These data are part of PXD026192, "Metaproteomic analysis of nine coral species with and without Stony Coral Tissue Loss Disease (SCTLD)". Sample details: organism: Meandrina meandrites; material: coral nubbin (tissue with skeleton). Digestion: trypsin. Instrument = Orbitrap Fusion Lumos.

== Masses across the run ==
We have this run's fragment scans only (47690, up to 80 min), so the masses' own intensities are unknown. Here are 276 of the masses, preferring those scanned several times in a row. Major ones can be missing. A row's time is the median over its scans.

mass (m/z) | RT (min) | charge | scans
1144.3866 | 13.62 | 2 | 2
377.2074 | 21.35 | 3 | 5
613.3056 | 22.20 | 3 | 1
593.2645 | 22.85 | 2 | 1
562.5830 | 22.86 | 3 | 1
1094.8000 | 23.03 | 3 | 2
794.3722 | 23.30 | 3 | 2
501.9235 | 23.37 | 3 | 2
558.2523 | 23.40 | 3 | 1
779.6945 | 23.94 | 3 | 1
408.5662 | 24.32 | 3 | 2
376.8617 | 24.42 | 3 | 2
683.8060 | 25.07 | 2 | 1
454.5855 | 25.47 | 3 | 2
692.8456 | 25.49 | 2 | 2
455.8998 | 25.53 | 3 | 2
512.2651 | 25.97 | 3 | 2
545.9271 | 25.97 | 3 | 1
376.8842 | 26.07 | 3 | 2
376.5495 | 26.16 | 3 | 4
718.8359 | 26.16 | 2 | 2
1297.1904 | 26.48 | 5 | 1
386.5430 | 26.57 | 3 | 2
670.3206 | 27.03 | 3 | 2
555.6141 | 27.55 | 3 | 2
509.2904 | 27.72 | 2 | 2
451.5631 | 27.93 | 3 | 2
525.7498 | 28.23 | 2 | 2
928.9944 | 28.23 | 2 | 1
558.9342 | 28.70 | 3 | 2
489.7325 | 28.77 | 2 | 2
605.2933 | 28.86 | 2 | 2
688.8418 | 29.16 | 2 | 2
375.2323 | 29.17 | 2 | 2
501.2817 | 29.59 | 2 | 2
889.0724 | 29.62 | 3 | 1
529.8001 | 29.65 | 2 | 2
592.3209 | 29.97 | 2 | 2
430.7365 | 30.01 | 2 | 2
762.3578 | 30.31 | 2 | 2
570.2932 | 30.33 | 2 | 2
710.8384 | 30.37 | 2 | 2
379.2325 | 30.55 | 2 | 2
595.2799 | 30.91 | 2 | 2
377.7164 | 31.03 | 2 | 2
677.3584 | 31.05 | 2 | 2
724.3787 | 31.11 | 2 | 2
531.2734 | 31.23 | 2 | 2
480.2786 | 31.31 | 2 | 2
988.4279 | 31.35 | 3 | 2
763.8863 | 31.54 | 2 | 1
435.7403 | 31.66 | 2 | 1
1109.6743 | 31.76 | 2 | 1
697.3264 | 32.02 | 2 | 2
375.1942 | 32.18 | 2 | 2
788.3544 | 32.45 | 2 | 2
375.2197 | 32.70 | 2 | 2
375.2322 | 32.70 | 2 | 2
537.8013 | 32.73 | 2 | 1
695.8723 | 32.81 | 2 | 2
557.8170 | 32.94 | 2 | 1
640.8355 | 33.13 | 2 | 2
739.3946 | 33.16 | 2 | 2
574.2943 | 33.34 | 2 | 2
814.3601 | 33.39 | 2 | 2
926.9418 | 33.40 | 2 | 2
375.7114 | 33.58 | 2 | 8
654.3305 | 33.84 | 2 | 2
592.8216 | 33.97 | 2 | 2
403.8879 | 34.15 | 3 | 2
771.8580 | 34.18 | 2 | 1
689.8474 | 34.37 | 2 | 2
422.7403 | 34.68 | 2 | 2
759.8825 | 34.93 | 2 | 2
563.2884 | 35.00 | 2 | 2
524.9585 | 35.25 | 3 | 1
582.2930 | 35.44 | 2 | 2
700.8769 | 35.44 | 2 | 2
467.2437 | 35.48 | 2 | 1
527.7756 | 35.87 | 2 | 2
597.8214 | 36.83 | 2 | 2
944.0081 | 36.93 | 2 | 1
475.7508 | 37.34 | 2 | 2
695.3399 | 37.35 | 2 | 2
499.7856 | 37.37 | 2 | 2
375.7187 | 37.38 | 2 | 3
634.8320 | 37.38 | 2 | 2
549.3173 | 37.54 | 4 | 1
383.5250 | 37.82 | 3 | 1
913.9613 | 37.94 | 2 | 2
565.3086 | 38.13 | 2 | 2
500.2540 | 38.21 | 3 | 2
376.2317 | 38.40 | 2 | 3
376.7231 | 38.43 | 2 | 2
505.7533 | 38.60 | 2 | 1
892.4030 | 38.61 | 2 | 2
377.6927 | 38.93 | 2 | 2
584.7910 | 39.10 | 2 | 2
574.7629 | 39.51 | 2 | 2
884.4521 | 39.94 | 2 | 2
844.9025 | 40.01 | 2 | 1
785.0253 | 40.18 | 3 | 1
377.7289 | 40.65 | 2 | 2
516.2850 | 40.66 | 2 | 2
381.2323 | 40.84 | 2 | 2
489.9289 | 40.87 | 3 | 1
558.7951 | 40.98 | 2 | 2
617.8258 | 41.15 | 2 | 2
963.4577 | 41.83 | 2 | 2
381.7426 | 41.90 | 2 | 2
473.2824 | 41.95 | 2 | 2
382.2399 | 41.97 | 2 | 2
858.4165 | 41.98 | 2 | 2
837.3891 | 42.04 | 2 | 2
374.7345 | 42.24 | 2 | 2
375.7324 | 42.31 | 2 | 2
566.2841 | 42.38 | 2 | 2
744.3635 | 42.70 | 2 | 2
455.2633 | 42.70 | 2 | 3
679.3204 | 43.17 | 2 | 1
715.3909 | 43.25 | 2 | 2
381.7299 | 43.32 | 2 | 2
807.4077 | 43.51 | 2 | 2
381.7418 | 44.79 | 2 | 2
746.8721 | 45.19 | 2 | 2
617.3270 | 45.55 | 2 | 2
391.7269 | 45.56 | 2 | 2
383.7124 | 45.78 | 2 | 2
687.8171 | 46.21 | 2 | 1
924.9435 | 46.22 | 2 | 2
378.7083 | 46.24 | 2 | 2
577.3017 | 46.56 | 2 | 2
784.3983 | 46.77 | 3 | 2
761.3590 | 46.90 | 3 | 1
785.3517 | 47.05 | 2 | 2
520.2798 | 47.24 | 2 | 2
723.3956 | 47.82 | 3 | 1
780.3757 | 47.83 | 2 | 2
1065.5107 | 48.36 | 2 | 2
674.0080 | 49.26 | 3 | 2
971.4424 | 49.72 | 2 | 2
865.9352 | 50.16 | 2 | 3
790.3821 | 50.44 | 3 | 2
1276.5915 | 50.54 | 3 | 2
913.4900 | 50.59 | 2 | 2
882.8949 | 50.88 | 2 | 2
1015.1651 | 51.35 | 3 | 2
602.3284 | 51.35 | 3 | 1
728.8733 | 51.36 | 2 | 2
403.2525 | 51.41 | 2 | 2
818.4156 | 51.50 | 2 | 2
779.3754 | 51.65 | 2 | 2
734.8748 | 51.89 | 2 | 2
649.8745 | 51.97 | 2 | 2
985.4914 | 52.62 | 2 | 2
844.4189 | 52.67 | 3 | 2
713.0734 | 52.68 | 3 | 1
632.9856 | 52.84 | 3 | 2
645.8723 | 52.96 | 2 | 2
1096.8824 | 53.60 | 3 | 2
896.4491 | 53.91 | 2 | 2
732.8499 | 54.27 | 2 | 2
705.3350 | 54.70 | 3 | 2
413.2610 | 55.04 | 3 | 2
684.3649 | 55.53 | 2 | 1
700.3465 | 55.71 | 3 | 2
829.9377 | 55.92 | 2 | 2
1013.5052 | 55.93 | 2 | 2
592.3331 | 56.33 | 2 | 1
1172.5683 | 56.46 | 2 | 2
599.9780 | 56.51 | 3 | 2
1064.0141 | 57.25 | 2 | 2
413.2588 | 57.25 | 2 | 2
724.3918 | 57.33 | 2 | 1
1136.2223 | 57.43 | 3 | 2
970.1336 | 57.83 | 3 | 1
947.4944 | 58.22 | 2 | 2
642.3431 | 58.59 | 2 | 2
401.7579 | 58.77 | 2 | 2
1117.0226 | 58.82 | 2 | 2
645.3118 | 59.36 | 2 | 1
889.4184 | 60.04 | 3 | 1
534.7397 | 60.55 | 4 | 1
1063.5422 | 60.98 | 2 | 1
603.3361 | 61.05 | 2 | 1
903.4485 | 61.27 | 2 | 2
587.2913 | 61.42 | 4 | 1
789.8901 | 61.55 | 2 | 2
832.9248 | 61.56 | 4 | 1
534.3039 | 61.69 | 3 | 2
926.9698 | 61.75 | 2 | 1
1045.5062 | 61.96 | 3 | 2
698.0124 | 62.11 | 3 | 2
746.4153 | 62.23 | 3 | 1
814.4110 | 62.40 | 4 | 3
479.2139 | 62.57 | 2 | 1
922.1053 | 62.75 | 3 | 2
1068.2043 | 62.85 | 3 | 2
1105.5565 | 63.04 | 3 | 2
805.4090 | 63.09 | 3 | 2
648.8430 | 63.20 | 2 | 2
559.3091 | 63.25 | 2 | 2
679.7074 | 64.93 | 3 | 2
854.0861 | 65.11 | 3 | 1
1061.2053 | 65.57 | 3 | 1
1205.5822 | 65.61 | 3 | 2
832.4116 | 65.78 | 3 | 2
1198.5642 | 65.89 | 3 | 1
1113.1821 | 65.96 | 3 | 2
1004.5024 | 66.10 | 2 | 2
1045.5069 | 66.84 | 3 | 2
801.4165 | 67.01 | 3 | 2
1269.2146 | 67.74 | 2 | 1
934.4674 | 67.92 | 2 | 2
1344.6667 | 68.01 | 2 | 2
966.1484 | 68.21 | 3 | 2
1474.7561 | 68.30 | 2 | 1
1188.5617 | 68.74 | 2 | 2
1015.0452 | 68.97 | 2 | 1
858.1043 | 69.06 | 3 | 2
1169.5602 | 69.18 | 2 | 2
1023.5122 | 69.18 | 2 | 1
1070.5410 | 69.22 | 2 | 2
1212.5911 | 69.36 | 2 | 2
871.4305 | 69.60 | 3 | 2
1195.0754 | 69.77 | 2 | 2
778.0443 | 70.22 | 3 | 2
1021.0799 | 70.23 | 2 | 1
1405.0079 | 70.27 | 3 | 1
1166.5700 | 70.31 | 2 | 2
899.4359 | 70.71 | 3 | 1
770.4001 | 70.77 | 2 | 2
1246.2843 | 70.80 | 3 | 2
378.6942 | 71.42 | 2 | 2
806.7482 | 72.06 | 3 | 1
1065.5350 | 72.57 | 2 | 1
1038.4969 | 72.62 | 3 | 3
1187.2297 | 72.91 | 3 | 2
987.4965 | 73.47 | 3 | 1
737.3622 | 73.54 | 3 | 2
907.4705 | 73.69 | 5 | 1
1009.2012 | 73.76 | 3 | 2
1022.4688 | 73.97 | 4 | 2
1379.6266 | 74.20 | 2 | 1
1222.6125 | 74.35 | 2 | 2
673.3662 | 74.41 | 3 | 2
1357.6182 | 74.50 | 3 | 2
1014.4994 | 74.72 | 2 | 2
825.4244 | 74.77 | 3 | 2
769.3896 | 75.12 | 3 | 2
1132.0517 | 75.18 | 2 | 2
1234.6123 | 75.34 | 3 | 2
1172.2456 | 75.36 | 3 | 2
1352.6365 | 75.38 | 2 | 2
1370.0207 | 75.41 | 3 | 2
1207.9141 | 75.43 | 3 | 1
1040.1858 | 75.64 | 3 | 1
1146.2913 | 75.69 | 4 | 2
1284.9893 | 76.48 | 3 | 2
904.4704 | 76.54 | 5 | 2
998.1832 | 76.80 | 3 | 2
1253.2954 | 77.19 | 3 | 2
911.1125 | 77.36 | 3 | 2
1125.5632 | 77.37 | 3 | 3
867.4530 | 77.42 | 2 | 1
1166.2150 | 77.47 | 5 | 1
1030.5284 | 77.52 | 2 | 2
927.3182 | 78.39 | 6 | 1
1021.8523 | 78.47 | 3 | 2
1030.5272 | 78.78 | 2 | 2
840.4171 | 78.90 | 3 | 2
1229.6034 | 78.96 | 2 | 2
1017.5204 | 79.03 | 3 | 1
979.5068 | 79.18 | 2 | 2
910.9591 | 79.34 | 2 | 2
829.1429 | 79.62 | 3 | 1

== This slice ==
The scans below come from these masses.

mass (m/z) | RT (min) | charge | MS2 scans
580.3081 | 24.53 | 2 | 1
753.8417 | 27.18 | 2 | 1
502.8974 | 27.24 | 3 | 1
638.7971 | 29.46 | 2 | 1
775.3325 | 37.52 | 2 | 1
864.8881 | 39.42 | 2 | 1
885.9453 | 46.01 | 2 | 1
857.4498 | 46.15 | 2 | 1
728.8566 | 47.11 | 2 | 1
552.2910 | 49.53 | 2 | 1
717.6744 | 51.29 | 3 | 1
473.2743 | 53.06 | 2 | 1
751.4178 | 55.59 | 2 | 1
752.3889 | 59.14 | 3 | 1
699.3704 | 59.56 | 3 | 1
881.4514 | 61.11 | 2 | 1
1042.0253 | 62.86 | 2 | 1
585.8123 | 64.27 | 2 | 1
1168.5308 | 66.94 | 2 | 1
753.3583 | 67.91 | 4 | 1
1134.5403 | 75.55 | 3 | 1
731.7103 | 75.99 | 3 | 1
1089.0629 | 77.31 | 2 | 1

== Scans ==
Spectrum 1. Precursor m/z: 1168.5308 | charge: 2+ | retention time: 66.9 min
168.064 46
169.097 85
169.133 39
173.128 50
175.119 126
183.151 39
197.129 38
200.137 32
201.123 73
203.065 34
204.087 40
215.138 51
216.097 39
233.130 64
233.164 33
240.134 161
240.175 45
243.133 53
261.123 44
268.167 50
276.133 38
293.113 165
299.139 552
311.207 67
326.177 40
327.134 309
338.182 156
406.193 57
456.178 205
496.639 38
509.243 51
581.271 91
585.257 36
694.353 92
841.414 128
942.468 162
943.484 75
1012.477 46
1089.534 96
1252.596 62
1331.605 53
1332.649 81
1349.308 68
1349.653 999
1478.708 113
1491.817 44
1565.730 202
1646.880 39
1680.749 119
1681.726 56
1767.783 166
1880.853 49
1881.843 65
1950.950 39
Matched peaks: 175.12 is y1 +R, 338.18 is y2 +Y, 581.27 is y4 +NE, 694.35 is y5 +L, 841.41 is y6 +F, 942.47 is y7 +T, 1089.53 is y8 +F, 1252.60 is y9 +Y, 1349.65 is y10 +P, 1478.71 is y11 +E, 1565.73 is y12 +S, 1880.85 is y15 +VSE, 327.13 is b2 +YY, 456.18 is b3 +E, 299.14 is a2, 233.13 is internal PY-CO, 261.12 is internal PY, 293.11 is internal YE, 509.24 is internal PYFT, 1881.84 is y15 iso1
Suggested sequence: YYEVSESEPYFTFLNEYR
Confidence: secure
Alternative assignments: none in contention

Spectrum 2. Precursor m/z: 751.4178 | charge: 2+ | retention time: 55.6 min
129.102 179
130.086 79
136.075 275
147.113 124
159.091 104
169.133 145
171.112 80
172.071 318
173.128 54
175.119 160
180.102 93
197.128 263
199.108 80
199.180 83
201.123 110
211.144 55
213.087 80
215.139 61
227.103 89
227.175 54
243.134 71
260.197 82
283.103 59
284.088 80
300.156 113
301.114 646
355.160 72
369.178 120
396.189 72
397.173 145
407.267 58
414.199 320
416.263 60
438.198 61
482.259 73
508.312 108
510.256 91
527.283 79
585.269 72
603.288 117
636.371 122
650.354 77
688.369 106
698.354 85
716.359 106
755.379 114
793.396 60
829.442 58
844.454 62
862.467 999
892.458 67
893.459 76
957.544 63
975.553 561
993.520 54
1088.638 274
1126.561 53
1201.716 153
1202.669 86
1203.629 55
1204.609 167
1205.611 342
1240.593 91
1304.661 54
Matched peaks: 147.11 is y1 +K, 260.20 is y2 +L, 407.27 is y3 +F, 508.31 is y4 +T, 636.37 is y6 +GA, 862.47 is y8 +PE, 975.55 is y9 +L, 1088.64 is y10 +I, 1201.72 is y11 +L, 172.07 is b2 +NG, 301.11 is b3 +E, 414.20 is b4 +L, 527.28 is b5 +I, 129.10 is y1-H2O, 130.09 is y1-NH3, 844.45 is y8-H2O, 957.54 is y9-H2O, 283.10 is b3-H2O, 284.09 is b3-NH3, 396.19 is b4-H2O, 397.17 is b4-NH3, 510.26 is b5-NH3, 199.11 is internal PE-CO, 199.18 is internal LI-CO, 211.14 is internal LP, 215.14 is internal EL-CO, 227.10 is internal PE, 227.18 is internal LI, 243.13 is internal EL, 300.16 is internal GEL, 355.16 is internal PEGA
Suggested sequence: NGELILPEGATFLK
Confidence: secure
Alternative assignments: none in contention

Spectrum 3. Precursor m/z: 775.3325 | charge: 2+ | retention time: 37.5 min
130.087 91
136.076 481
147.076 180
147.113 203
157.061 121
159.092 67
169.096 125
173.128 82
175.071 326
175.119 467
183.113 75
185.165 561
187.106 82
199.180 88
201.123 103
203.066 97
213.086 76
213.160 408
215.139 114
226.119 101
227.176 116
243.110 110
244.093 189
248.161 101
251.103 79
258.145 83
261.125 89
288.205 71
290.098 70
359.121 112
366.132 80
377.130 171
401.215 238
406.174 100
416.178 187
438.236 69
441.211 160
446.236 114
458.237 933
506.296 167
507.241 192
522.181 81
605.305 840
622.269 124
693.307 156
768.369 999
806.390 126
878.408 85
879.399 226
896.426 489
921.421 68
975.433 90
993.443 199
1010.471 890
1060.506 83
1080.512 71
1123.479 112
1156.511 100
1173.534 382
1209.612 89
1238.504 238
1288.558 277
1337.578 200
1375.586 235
Matched peaks: 175.12 is y1 +R, 401.22 is y3 +PE, 458.24 is y4 +G, 605.31 is y5 +F, 768.37 is y6 +Y, 896.43 is y7 +Q, 1010.47 is y8 +N, 1173.53 is y9 +Y, 1288.56 is y10 +D, 1375.59 is y11 +S, 175.07 is b2 +SS, 377.13 is b4 +SD, 441.21 is y4-NH3, 878.41 is y7-H2O, 879.40 is y7-NH3, 993.44 is y8-NH3, 1156.51 is y9-NH3, 157.06 is b2-H2O, 244.09 is b3-H2O, 359.12 is b4-H2O, 522.18 is b5-H2O, 147.08 is a2, 203.07 is internal SD, 243.11 is internal NQ, 290.10 is internal SSD, 366.13 is internal SDY, 406.17 is internal YNQ, 136.08 is imm Y
Suggested sequence: SSSDYNQYFGPER
Confidence: secure
Alternative assignments: none in contention

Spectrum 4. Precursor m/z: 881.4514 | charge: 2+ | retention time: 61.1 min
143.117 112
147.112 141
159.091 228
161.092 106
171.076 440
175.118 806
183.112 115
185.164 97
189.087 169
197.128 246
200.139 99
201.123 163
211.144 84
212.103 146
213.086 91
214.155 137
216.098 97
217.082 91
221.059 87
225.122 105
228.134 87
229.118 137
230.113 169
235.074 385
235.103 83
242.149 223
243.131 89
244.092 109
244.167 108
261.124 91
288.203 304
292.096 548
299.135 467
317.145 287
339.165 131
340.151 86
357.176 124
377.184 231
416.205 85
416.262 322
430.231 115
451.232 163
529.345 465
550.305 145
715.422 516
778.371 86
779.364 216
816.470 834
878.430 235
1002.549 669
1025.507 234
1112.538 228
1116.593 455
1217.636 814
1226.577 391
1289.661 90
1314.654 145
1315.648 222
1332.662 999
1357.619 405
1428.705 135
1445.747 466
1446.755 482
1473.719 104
Matched peaks: 175.12 is y1 +R, 288.20 is y2 +L, 416.26 is y3 +Q, 529.35 is y4 +L, 715.42 is y5 +W, 816.47 is y6 +T, 1002.55 is y7 +W, 1116.59 is y8 +N, 1217.64 is y9 +T, 1332.66 is y10 +D, 1445.75 is y11 +L, 189.09 is b2 +ST, 317.15 is b3 +Q, 430.23 is b4 +L, 1314.65 is y10-H2O, 1315.65 is y10-NH3, 171.08 is b2-H2O, 299.14 is b3-H2O, 161.09 is a2, 201.12 is internal LD-CO, 212.10 is internal TQ-H2O, 214.16 is internal QL-CO, 216.10 is internal TN, 217.08 is internal DT, 229.12 is internal LD, 230.11 is internal TQ, 242.15 is internal QL, 357.18 is internal QLD, 159.09 is imm W, 1446.76 is y11 iso1
Suggested sequence: STQLDTNWTWLQLR
Confidence: secure
Alternative assignments: none in contention

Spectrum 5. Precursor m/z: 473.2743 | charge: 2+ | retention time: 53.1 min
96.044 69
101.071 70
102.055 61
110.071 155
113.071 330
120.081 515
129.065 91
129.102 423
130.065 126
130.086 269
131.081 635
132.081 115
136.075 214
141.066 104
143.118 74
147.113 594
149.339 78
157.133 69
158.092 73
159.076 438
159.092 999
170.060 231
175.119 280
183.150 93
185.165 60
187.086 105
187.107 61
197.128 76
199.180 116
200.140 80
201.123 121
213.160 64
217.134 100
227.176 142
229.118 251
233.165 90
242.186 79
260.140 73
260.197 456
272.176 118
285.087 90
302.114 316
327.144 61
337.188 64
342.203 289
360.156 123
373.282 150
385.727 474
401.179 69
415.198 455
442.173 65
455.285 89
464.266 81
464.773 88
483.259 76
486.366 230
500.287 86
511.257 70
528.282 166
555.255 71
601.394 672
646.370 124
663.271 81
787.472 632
Matched peaks: 147.11 is y1 +K, 260.20 is y2 +L, 373.28 is y3 +L, 486.37 is y4 +L, 601.39 is y5 +D, 787.47 is y6 +W, 159.08 is b2 +GT, 129.10 is y1-H2O, 130.09 is y1-NH3, 242.19 is y2-H2O, 385.73 is y6-NH3²⁺, 141.07 is b2-H2O, 327.14 is b3-H2O, 442.17 is b4-H2O, 555.26 is b5-H2O, 131.08 is a2, 464.27 is prec-H2O²⁺, 199.18 is internal LL-CO, 201.12 is internal DL-CO, 227.18 is internal LL, 229.12 is internal DL, 302.11 is internal WD, 342.20 is internal DLL, 415.20 is internal WDL, 455.29 is internal DLLL, 528.28 is internal WDLL, 159.09 is imm W, 464.77 is prec-H2O²⁺ iso1
Suggested sequence: GTWDLLLK
Confidence: probable
Alternative assignments: none in contention

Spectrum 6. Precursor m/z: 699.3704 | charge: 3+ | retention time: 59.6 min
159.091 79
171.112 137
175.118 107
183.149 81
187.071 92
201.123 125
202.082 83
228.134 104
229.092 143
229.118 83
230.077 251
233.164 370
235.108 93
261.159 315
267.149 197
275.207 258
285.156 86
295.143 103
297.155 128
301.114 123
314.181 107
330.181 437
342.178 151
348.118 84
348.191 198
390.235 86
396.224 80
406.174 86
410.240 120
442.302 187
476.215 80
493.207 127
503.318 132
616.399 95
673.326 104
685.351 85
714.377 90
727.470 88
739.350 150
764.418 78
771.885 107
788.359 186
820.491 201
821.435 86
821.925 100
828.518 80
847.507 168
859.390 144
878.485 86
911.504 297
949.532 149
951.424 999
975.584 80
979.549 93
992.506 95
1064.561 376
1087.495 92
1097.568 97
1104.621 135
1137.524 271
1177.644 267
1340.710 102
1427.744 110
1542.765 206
Matched peaks: 275.21 is y2 +KK, 390.24 is y3 +D, 503.32 is y4 +L, 616.40 is y5 +L, 820.49 is y7 +GF, 949.53 is y8 +E, 1064.56 is y9 +D, 1177.64 is y10 +L, 1340.71 is y11 +Y, 1427.74 is y12 +S, 714.38 is y12²⁺, 1542.77 is y13 +D, 771.89 is y13²⁺, 171.11 is b2 +LG, 228.13 is b3 +G, 342.18 is b4 +N, 314.18 is a4, 229.09 is internal GGN, 285.16 is internal GNL
Suggested sequence: LGGNLVDSYLDEGFLLDKK
Confidence: secure
Alternative assignments: none in contention

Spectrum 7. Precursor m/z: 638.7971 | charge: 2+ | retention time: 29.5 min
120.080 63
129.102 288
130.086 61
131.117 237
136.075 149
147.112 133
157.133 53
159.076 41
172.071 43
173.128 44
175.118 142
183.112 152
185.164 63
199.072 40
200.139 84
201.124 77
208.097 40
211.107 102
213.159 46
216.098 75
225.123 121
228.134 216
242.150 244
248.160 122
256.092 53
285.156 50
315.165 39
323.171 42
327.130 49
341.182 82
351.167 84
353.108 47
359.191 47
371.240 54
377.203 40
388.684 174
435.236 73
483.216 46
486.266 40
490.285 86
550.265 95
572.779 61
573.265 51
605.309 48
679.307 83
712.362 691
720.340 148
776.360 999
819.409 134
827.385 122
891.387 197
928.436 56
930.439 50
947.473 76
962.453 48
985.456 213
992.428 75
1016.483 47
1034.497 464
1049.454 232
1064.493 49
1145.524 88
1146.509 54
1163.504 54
Matched peaks: 175.12 is y1 +R, 435.24 is y3 +M(ox)I, 550.27 is y4 +D, 679.31 is y5 +E, 776.36 is y6 +P, 388.68 is y6²⁺, 891.39 is y7 +D, 992.43 is y8 +T, 1049.45 is y9 +G, 1163.50 is y10 +N, 228.13 is b2 +LN, 285.16 is b3 +G, 371.24 is y3-CH4SO, 486.27 is y4-CH4SO, 712.36 is y6-CH4SO, 827.39 is y7-CH4SO, 928.44 is y8-CH4SO, 985.46 is y9-CH4SO, 211.11 is b2-NH3, 483.22 is b5-H2O, 200.14 is a2
Suggested sequence: LNGTDPEDM(ox)IR
Confidence: secure
Alternative assignments: none in contention

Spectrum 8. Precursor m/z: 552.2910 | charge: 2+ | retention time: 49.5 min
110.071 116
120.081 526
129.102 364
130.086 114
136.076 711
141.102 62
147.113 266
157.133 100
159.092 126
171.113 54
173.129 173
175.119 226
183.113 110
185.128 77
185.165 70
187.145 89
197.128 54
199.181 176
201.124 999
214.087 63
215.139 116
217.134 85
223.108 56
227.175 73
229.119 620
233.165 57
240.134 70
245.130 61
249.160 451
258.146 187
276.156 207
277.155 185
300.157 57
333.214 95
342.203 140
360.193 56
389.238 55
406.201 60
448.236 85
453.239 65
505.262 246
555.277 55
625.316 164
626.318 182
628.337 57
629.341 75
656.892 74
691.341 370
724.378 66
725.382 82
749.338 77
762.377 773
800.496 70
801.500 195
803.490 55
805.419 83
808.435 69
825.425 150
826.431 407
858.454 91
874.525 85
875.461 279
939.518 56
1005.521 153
Matched peaks: 147.11 is y1 +K, 333.21 is y3 +SV, 448.24 is y4 +D, 505.26 is y5 +G, 691.34 is y6 +W, 762.38 is y7 +A, 875.46 is y8 +I, 229.12 is b2 +EV, 342.20 is b3 +I, 129.10 is y1-H2O, 130.09 is y1-NH3, 201.12 is a2, 159.09 is imm W
Suggested sequence: EVIAWGDSVK
Confidence: secure
Alternative assignments: none in contention

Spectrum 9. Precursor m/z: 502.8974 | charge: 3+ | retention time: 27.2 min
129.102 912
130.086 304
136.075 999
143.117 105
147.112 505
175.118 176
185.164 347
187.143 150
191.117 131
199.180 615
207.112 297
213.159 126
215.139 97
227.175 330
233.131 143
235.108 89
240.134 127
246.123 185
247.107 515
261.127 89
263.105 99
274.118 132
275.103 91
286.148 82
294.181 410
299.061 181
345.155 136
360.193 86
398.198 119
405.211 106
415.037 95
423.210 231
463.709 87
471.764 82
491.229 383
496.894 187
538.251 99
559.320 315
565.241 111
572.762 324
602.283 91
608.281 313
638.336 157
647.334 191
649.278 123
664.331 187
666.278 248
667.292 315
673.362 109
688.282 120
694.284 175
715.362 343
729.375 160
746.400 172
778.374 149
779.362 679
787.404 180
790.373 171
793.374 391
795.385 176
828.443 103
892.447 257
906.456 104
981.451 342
Matched peaks: 147.11 is y1 +K, 294.18 is y2 +F, 538.25 is y4 +DE, 667.29 is y5 +E, 795.39 is y6 +K, 398.20 is y6²⁺, 981.45 is y8 +GE, 491.23 is y8²⁺, 572.76 is y9²⁺ +Y, 608.28 is y10²⁺ +A, 129.10 is y1-H2O, 130.09 is y1-NH3, 405.21 is y3-H2O, 649.28 is y5-H2O, 274.12 is b2-H2O, 275.10 is b2-NH3, 345.16 is b3-H2O, 565.24 is b5-H2O, 694.28 is b6-H2O, 496.89 is prec-H2O³⁺, 136.08 is imm Y
Suggested sequence: QYAYGEKEDEFK
Confidence: secure
Alternative assignments: none in contention

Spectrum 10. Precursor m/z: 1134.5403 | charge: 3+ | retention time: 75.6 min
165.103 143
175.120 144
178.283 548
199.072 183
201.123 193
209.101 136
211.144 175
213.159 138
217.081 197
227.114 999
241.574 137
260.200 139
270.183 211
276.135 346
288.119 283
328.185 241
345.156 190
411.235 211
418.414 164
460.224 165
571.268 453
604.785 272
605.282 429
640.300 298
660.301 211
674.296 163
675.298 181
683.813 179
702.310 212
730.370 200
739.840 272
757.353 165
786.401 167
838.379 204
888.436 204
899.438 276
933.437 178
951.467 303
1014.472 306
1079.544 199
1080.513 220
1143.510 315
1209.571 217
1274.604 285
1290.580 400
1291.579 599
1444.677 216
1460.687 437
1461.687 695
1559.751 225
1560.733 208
Matched peaks: 227.11 is y2 +HA, 411.24 is y4 +AI, 571.27 is y5 +C(cam), 899.44 is y8 +TNL, 1014.47 is y9 +D, 1143.51 is y10 +E, 1290.58 is y11 +F, 1460.69 is y13 +GL, 1559.75 is y14 +V, 276.14 is b2 +FQ, 838.38 is b8, 951.47 is b9 +L, 345.16 is b3-H2O, 270.18 is internal LVG, 288.12 is internal EAS, 460.22 is internal M(ox)ALQ, 1291.58 is y11 iso1, 1461.69 is y13 iso1
Suggested sequence: FQSSAVM(ox)ALQEASEAYLVGLFEDTNLC(cam)AIHA
Confidence: probable
Alternative assignments: none in contention

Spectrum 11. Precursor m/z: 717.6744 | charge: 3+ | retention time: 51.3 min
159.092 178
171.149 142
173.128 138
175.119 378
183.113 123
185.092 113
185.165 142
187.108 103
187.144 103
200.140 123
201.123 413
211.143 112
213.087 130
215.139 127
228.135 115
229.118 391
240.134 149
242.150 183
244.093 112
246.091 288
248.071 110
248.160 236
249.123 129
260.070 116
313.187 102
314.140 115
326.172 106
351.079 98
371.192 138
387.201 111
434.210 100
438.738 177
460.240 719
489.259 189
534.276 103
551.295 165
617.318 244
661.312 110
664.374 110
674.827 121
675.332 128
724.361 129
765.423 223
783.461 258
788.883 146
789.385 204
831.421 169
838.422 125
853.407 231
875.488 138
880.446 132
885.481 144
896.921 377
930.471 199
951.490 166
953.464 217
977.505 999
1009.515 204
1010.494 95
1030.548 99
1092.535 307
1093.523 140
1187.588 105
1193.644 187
Matched peaks: 175.12 is y1 +R, 387.20 is y3 +PD, 438.74 is y7²⁺, 617.32 is y10²⁺ +LED, 674.83 is y11²⁺ +D, 724.36 is y12²⁺ +V, 788.88 is y13²⁺ +E, 853.41 is y14²⁺ +E, 896.92 is y15²⁺ +S, 953.46 is y16²⁺ +L, 1010.49 is y17²⁺ +N, 246.09 is b2 +MN, 675.33 is y11²⁺ iso1, 789.39 is y13²⁺ iso1
Suggested sequence: MNLSEEVDLEDYVARPDR
Confidence: secure
Alternative assignments: none in contention
Probable second peptide in the scan: LDIDPDTITFQR, charge 2, m/z 717.37; its peaks: 229.12 is b2, 551.30 is y4, 664.37 is y5, 765.42 is y6, 977.51 is y8, 1092.54 is y9

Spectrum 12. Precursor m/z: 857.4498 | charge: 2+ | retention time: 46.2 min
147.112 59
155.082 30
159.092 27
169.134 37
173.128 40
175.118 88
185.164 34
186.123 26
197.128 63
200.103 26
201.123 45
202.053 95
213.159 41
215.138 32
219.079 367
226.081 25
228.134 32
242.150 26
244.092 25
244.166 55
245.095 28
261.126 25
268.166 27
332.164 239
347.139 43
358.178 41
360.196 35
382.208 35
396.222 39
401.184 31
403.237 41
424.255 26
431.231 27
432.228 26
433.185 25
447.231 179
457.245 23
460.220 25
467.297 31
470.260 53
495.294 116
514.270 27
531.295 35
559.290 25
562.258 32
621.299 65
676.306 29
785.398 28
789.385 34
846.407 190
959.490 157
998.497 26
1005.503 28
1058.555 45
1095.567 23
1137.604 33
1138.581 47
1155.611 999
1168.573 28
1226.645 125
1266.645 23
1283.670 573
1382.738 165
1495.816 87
Matched peaks: 175.12 is y1 +R, 360.20 is y4 +GGA, 447.23 is y5 +S, 562.26 is y6 +D, 676.31 is y7 +N, 789.39 is y8 +L, 846.41 is y9 +G, 959.49 is y10 +I, 1058.56 is y11 +V, 1155.61 is y12 +P, 1226.65 is y13 +A, 1283.67 is y14 +G, 1382.74 is y15 +V, 1495.82 is y16 +L, 219.08 is b2 +AM(ox), 332.16 is b3 +L, 431.23 is b4 +V, 559.29 is b6 +GA, 1137.60 is y12-H2O, 1138.58 is y12-NH3, 1266.65 is y14-NH3, 155.08 is b2-CH4SO, 268.17 is b3-CH4SO, 424.26 is b5-CH4SO, 495.29 is b6-CH4SO, 403.24 is a4, 531.30 is a6, 169.13 is internal PV-CO, 185.16 is internal LV-CO, 197.13 is internal PV, 213.16 is internal LV, 228.13 is internal LN, 261.13 is internal M(ox)L
Suggested sequence: AM(ox)LVGAPVIGLNDSGGAR
Confidence: secure
Alternative assignments: none in contention

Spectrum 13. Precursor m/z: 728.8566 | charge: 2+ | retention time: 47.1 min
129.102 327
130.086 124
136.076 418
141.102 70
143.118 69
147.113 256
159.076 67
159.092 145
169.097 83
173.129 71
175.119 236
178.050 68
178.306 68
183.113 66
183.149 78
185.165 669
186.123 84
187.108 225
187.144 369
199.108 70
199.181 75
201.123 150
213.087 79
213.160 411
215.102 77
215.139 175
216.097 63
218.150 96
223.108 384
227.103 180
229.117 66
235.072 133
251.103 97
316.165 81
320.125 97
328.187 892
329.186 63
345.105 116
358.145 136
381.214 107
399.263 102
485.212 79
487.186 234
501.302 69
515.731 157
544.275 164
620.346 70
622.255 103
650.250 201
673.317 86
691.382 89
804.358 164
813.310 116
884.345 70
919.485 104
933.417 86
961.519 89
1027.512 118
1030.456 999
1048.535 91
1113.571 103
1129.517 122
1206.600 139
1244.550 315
Matched peaks: 147.11 is y1 +K, 218.15 is y2 +A, 381.21 is y3 +Y, 544.28 is y4 +Y, 673.32 is y5 +E, 804.36 is y6 +M, 1030.46 is y8 +PE, 515.73 is y8²⁺, 1129.52 is y9 +V, 1244.55 is y10 +D, 213.16 is b2 +LV, 328.19 is b3 +D, 129.10 is y1-H2O, 130.09 is y1-NH3, 201.12 is y2-NH3, 185.17 is a2, 187.11 is internal VD-CO, 199.11 is internal PE-CO, 215.10 is internal VD, 227.10 is internal PE, 358.15 is internal PEM, 487.19 is internal PEME, 650.25 is internal PEMEY, 813.31 is internal PEMEYY, 136.08 is imm Y
Suggested sequence: LVDVPEMEYYAK
Confidence: secure
Alternative assignments: none in contention

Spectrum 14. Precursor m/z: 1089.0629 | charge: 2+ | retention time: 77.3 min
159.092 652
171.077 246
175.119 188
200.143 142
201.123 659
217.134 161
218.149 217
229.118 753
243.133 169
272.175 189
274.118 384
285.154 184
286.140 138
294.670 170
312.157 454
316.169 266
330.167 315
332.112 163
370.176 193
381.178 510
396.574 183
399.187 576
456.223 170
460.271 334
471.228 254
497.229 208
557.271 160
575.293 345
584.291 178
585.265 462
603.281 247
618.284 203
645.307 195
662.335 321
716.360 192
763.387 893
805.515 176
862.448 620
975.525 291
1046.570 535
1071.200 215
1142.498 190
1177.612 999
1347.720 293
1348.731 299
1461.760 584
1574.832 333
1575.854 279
Matched peaks: 218.15 is y2 +AK, 460.27 is y4 +EL, 575.29 is y5 +D, 662.34 is y6 +S, 763.39 is y7 +T, 862.45 is y8 +V, 975.53 is y9 +L, 1046.57 is y10 +A, 1177.61 is y11 +M, 1347.72 is y13 +GI, 1461.76 is y14 +N, 1574.83 is y15 +I, 229.12 is b2 +DL, 330.17 is b3 +T, 603.28 is b5 +SW, 716.36 is b6 +I, 645.31 is y6-NH3, 312.16 is b3-H2O, 399.19 is b4-H2O, 585.27 is b5-H2O, 201.12 is a2, 243.13 is internal EL, 274.12 is internal SW, 285.15 is internal ING, 316.17 is internal IMA, 159.09 is imm W, 1348.73 is y13 iso1
Suggested sequence: DLTSWINGIMALVTSDELAK
Confidence: secure
Alternative assignments: none in contention

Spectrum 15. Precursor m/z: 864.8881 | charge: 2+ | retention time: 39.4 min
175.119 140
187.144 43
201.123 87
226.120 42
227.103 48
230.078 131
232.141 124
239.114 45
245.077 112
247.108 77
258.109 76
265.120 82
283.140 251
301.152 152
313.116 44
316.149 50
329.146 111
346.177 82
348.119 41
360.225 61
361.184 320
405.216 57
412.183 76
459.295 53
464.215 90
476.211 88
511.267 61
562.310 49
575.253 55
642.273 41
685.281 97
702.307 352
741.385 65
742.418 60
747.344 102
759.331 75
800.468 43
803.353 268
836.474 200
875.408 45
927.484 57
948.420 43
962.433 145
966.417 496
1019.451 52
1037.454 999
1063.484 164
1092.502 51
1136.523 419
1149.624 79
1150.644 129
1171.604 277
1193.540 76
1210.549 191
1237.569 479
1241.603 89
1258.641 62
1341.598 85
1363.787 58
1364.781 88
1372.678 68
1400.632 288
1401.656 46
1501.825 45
Matched peaks: 175.12 is y1 +R, 232.14 is y2 +G, 361.18 is y3 +E, 476.21 is y4 +D, 702.31 is y6 +PE, 803.35 is y7 +T, 966.42 is y8 +Y, 1037.45 is y9 +A, 1136.52 is y10 +V, 1237.57 is y11 +T, 1400.63 is y12 +Y, 230.08 is b3 +GDG, 329.15 is b4 +V, 685.28 is y6-NH3, 1019.45 is y9-H2O, 301.15 is a4, 201.12 is internal TV, 227.10 is internal PE, 245.08 is internal ED, 247.11 is internal YT-H2O, 265.12 is internal YT
Suggested sequence: GDGVYTVAYTPEDEGR
Confidence: secure
Alternative assignments: none in contention

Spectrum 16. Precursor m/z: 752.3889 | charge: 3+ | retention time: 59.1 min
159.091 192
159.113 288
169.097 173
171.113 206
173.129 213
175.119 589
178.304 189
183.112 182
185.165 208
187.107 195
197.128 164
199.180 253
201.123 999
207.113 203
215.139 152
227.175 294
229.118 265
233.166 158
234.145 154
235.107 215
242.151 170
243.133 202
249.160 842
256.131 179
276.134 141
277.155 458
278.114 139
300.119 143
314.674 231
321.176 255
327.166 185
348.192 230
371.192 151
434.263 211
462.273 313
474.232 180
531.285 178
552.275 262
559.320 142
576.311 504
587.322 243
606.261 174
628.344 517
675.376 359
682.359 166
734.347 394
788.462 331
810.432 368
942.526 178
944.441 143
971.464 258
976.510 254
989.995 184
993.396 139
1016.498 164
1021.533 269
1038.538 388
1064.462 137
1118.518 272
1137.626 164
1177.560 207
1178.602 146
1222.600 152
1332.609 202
Matched peaks: 234.15 is y2 +SK, 321.18 is y3 +S, 434.26 is y4 +L, 810.43 is y7 +YNV, 1038.54 is y9 +DI, 1137.63 is y10 +V, 990.00 is y18²⁺, 277.16 is b2 +YL, 348.19 is b3 +A, 971.46 is b9, 1118.52 is b10 +F, 1332.61 is b12 +VD, 1021.53 is y9-NH3, 587.32 is b6-H2O, 249.16 is a2, 242.15 is internal AVA
Suggested sequence: YLAVASHDNFVDIYNVLSSK
Confidence: probable
Alternative assignments: none in contention

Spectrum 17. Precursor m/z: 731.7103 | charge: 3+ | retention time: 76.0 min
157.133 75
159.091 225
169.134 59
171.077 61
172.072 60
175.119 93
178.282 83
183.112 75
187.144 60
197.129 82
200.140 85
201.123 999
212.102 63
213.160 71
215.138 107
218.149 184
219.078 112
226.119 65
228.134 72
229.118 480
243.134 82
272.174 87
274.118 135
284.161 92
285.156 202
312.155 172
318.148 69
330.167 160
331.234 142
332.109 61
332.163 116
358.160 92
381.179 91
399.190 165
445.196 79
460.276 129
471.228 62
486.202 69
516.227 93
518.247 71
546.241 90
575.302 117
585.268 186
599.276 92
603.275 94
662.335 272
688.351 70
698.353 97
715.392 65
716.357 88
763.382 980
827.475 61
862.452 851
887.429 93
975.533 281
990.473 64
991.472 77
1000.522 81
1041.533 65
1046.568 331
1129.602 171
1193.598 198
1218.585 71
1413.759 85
Compared with scan 14, the neutral mass is about 16.00 Da heavier. The peaks in common include that scan's y2, y4, y5, y6, y7, y8, y9 and y10. Shifted by that mass: that scan's y11 to 1193.60.
Matched peaks: 218.15 is y2 +AK, 331.23 is y3 +L, 460.28 is y4 +E, 575.30 is y5 +D, 662.34 is y6 +S, 763.38 is y7 +T, 862.45 is y8 +V, 975.53 is y9 +L, 1046.57 is y10 +A, 1193.60 is y11 +M(ox), 229.12 is b2 +DL, 330.17 is b3 +T, 603.28 is b5 +SW, 716.36 is b6 +I, 887.43 is b8 +NG, 1000.52 is b9 +I, 1218.59 is b11 +M(ox)A, 200.14 is y2-H2O, 1129.60 is y11-CH4SO, 1413.76 is y14-CH4SO, 312.16 is b3-H2O, 399.19 is b4-H2O, 585.27 is b5-H2O, 698.35 is b6-H2O, 201.12 is a2, 172.07 is internal NG, 187.14 is internal LT-CO, 197.13 is internal LT-H2O, 213.16 is internal LV, 215.14 is internal LT, 219.08 is internal M(ox)A, 228.13 is internal IN, 243.13 is internal EL, 274.12 is internal SW, 285.16 is internal ING, 318.15 is internal GIM(ox), 332.11 is internal SDE, 332.16 is internal IM(ox)A, 358.16 is internal DEL, 445.20 is internal SDEL, 159.09 is imm W
Suggested sequence: DLTSWINGIM(ox)ALVTSDELAK
Confidence: secure
Alternative assignments: none in contention

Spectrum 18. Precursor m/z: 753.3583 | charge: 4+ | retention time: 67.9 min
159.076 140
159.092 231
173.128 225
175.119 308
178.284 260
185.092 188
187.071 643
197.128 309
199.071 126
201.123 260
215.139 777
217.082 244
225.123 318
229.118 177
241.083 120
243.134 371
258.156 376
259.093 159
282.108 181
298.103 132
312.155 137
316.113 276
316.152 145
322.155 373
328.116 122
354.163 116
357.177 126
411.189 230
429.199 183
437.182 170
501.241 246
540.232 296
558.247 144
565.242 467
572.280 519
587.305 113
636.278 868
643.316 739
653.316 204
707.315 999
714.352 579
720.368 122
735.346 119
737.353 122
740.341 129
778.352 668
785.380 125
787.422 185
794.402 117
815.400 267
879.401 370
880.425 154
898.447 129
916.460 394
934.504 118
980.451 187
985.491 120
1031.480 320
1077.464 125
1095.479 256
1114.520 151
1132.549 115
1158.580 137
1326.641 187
Matched peaks: 175.12 is y1 +R, 322.16 is y2 +M(ox), 437.18 is y3 +D, 565.24 is y4 +Q, 636.28 is y5 +A, 707.32 is y6 +A, 354.16 is y6²⁺, 778.35 is y7 +A, 879.40 is y8 +T, 980.45 is y9 +T, 1095.48 is y10 +D, 243.13 is b2 +EL, 429.20 is b4 +GE, 558.25 is b5 +E, 258.16 is y2-CH4SO, 501.24 is y4-CH4SO, 572.28 is y5-CH4SO, 643.32 is y6-CH4SO, 714.35 is y7-CH4SO, 815.40 is y8-CH4SO, 1031.48 is y10-CH4SO, 1077.46 is y10-H2O, 225.12 is b2-H2O, 411.19 is b4-H2O, 540.23 is b5-H2O, 653.32 is b6-H2O, 1326.64 is b12-H2O, 720.37 is b13-H2O²⁺, 785.38 is b14-NH3²⁺, 215.14 is a2, 159.08 is internal GE-CO, 173.13 is internal SL-CO, 187.07 is internal GE, 199.07 is internal ES-H2O, 201.12 is internal SL, 217.08 is internal ES, 229.12 is internal ID, 241.08 is internal EE-H2O, 259.09 is internal EE, 298.10 is internal GEE-H2O, 316.11 is internal GEE, 316.15 is internal SID
Suggested sequence: ELGEELESLKSELEESIDTTAAAQDM(ox)R
Confidence: secure
Alternative assignments: none in contention

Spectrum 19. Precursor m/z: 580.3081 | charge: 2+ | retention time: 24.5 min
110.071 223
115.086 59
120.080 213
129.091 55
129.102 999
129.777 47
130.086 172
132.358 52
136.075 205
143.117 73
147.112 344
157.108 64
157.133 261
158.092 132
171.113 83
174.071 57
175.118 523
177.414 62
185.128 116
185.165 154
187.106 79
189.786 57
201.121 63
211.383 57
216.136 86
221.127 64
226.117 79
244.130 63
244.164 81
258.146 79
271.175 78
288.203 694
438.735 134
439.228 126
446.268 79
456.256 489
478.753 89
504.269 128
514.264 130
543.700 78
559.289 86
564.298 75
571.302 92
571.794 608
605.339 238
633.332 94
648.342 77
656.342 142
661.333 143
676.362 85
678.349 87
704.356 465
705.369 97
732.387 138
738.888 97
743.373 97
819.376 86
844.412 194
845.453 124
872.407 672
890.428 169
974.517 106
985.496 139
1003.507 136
Matched peaks: 175.12 is y1 +R, 288.20 is y2 +I, 504.27 is y4 +SE, 633.33 is y5 +E, 704.36 is y6 +A, 819.38 is y7 +D, 890.43 is y8 +A, 1003.51 is y9 +L, 456.26 is b4, 656.34 is b6 +AE, 743.37 is b7 +S, 872.41 is b8 +E, 985.50 is b9 +I, 157.11 is y1-H2O, 158.09 is y1-NH3, 271.18 is y2-NH3, 439.23 is b4-NH3, 844.41 is a8, 571.30 is prec-H2O²⁺, 571.79 is prec-NH3²⁺, 157.13 is internal LA-CO, 185.13 is internal LA
Suggested sequence: RLADAESEIR
Confidence: secure
Alternative assignments: none in contention

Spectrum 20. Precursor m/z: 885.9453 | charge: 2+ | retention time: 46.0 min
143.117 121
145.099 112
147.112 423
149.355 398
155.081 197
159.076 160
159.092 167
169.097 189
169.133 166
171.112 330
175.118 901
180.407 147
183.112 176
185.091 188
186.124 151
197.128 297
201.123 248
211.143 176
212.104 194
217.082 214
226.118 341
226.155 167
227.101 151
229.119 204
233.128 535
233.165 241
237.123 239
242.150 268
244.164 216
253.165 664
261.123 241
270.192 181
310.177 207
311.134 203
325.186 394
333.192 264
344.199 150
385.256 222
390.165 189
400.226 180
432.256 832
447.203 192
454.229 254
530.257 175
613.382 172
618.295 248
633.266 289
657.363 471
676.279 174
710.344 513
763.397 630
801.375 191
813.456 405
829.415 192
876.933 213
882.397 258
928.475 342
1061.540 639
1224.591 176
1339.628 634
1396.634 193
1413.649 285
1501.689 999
Matched peaks: 175.12 is y1 +R, 432.26 is y4 +GSI, 710.34 is y6 +YD, 882.40 is y8 +GD, 1501.69 is y13, 270.19 is b2 +IR, 613.38 is b5 +PVF, 1061.54 is b9, 1224.59 is b10 +Y, 1339.63 is b11 +D, 1396.63 is b12 +G, 530.26 is y5-NH3, 253.17 is b2-NH3, 876.93 is prec-H2O²⁺, 344.20 is internal PVF
Suggested sequence: IRPVFFEGDYDGSIR
Confidence: secure
Alternative assignments: none in contention

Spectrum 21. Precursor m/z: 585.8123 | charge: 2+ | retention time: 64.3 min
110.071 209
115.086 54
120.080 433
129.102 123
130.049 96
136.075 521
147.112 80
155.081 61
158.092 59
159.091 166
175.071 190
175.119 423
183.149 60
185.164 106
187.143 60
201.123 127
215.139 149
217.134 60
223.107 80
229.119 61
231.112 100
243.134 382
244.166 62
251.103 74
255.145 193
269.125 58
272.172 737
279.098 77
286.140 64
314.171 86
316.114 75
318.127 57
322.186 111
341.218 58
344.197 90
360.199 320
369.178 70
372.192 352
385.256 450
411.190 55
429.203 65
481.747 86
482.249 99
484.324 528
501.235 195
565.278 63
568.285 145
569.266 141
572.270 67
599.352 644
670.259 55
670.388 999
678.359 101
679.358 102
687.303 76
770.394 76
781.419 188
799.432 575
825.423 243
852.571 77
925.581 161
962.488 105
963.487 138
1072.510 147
Matched peaks: 175.12 is y1 +R, 272.17 is y2 +P, 385.26 is y3 +L, 484.32 is y4 +V, 599.35 is y5 +D, 670.39 is y6 +A, 799.43 is y7 +E, 372.19 is b3 +(pyro)-QFL, 501.24 is b4 +E, 572.27 is b5 +A, 687.30 is b6 +D, 158.09 is y1-NH3, 255.15 is y2-NH3, 781.42 is y7-H2O, 231.11 is a2, 344.20 is a3, 215.14 is internal LE-CO, 243.13 is internal LE, 286.14 is internal ADV, 314.17 is internal LEA, 316.11 is internal EAD, 120.08 is imm F
Suggested sequence: (pyro)-QFLEADVLPR
Confidence: secure
Alternative assignments: none in contention

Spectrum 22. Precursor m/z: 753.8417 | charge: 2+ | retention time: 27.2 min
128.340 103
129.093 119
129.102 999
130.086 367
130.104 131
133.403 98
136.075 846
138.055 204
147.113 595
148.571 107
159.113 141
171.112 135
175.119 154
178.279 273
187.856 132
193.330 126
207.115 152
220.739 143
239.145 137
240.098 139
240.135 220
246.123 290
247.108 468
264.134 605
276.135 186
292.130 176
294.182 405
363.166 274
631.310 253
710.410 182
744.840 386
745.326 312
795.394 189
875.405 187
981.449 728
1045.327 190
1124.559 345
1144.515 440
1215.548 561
The same neutral mass as scan 9, at another charge and at about the same time. Shared peaks include that scan's y1, y2, y6 and y8.
Matched peaks: 147.11 is y1 +K, 294.18 is y2 +F, 795.39 is y6, 981.45 is y8 +GE, 1144.52 is y9 +Y, 1215.55 is y10 +A, 292.13 is b2 +QY, 363.17 is b3 +A, 129.10 is y1-H2O, 130.09 is y1-NH3, 264.13 is a2, 744.84 is prec-H2O²⁺, 745.33 is prec-NH3²⁺, 136.08 is imm Y, 130.10 is y1-H2O iso1
Suggested sequence: QYAYGEKEDEFK
Confidence: secure
Alternative assignments: none in contention

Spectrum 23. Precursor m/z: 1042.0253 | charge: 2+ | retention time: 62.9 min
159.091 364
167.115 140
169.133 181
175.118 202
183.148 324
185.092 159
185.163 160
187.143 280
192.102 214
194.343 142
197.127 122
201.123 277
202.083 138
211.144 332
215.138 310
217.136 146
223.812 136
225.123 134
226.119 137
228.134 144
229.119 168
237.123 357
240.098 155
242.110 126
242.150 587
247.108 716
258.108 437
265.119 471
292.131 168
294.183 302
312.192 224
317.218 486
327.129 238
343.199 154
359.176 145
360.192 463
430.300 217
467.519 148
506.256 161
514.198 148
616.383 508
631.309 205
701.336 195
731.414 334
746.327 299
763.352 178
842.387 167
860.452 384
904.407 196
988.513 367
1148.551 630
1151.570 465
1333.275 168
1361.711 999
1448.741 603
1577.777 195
Matched peaks: 317.22 is y3 +GLK, 430.30 is y4 +L, 616.38 is y5 +W, 731.41 is y6 +D, 860.45 is y7 +E, 988.51 is y8 +Q, 1151.57 is y9 +Y, 1361.71 is y11 +PL, 1448.74 is y12 +S, 1577.78 is y13 +E, 265.12 is b2 +YT, 506.26 is b4 +LQ, 247.11 is b2-H2O, 360.19 is b3-H2O, 237.12 is a2, 183.15 is internal PL-CO, 185.09 is internal SP, 187.14 is internal TL-CO, 197.13 is internal TL-H2O, 211.14 is internal PL, 215.14 is internal TL, 240.10 is internal QE-H2O, 242.15 is internal LQ, 258.11 is internal QE, 292.13 is internal YQ, 343.20 is internal TLQ, 631.31 is internal PLYQE, 159.09 is imm W
Suggested sequence: YTLQESPLYQEDWLGLK
Confidence: secure
Alternative assignments: none in contention

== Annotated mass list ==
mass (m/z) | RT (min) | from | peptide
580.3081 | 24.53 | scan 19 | RLADAESEIR
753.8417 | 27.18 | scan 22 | QYAYGEKEDEFK
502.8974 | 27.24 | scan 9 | QYAYGEKEDEFK
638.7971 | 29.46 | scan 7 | LNGTDPEDM(ox)IR
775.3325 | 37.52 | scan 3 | SSSDYNQYFGPER
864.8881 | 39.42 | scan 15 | GDGVYTVAYTPEDEGR
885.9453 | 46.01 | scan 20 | IRPVFFEGDYDGSIR
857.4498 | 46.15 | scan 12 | AM(ox)LVGAPVIGLNDSGGAR
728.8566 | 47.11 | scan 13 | LVDVPEMEYYAK
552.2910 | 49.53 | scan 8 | EVIAWGDSVK
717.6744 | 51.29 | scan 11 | MNLSEEVDLEDYVARPDR
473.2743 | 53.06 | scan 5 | GTWDLLLK
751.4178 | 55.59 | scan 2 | NGELILPEGATFLK
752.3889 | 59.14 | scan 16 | YLAVASHDNFVDIYNVLSSK
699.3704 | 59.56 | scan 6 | LGGNLVDSYLDEGFLLDKK
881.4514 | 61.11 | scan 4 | STQLDTNWTWLQLR
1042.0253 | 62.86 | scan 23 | YTLQESPLYQEDWLGLK
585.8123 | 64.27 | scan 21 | (pyro)-QFLEADVLPR
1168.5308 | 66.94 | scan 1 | YYEVSESEPYFTFLNEYR
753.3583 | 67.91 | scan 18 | ELGEELESLKSELEESIDTTAAAQDM(ox)R
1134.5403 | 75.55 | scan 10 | FQSSAVM(ox)ALQEASEAYLVGLFEDTNLC(cam)AIHA
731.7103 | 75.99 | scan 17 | DLTSWINGIM(ox)ALVTSDELAK
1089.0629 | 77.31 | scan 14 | DLTSWINGIMALVTSDELAK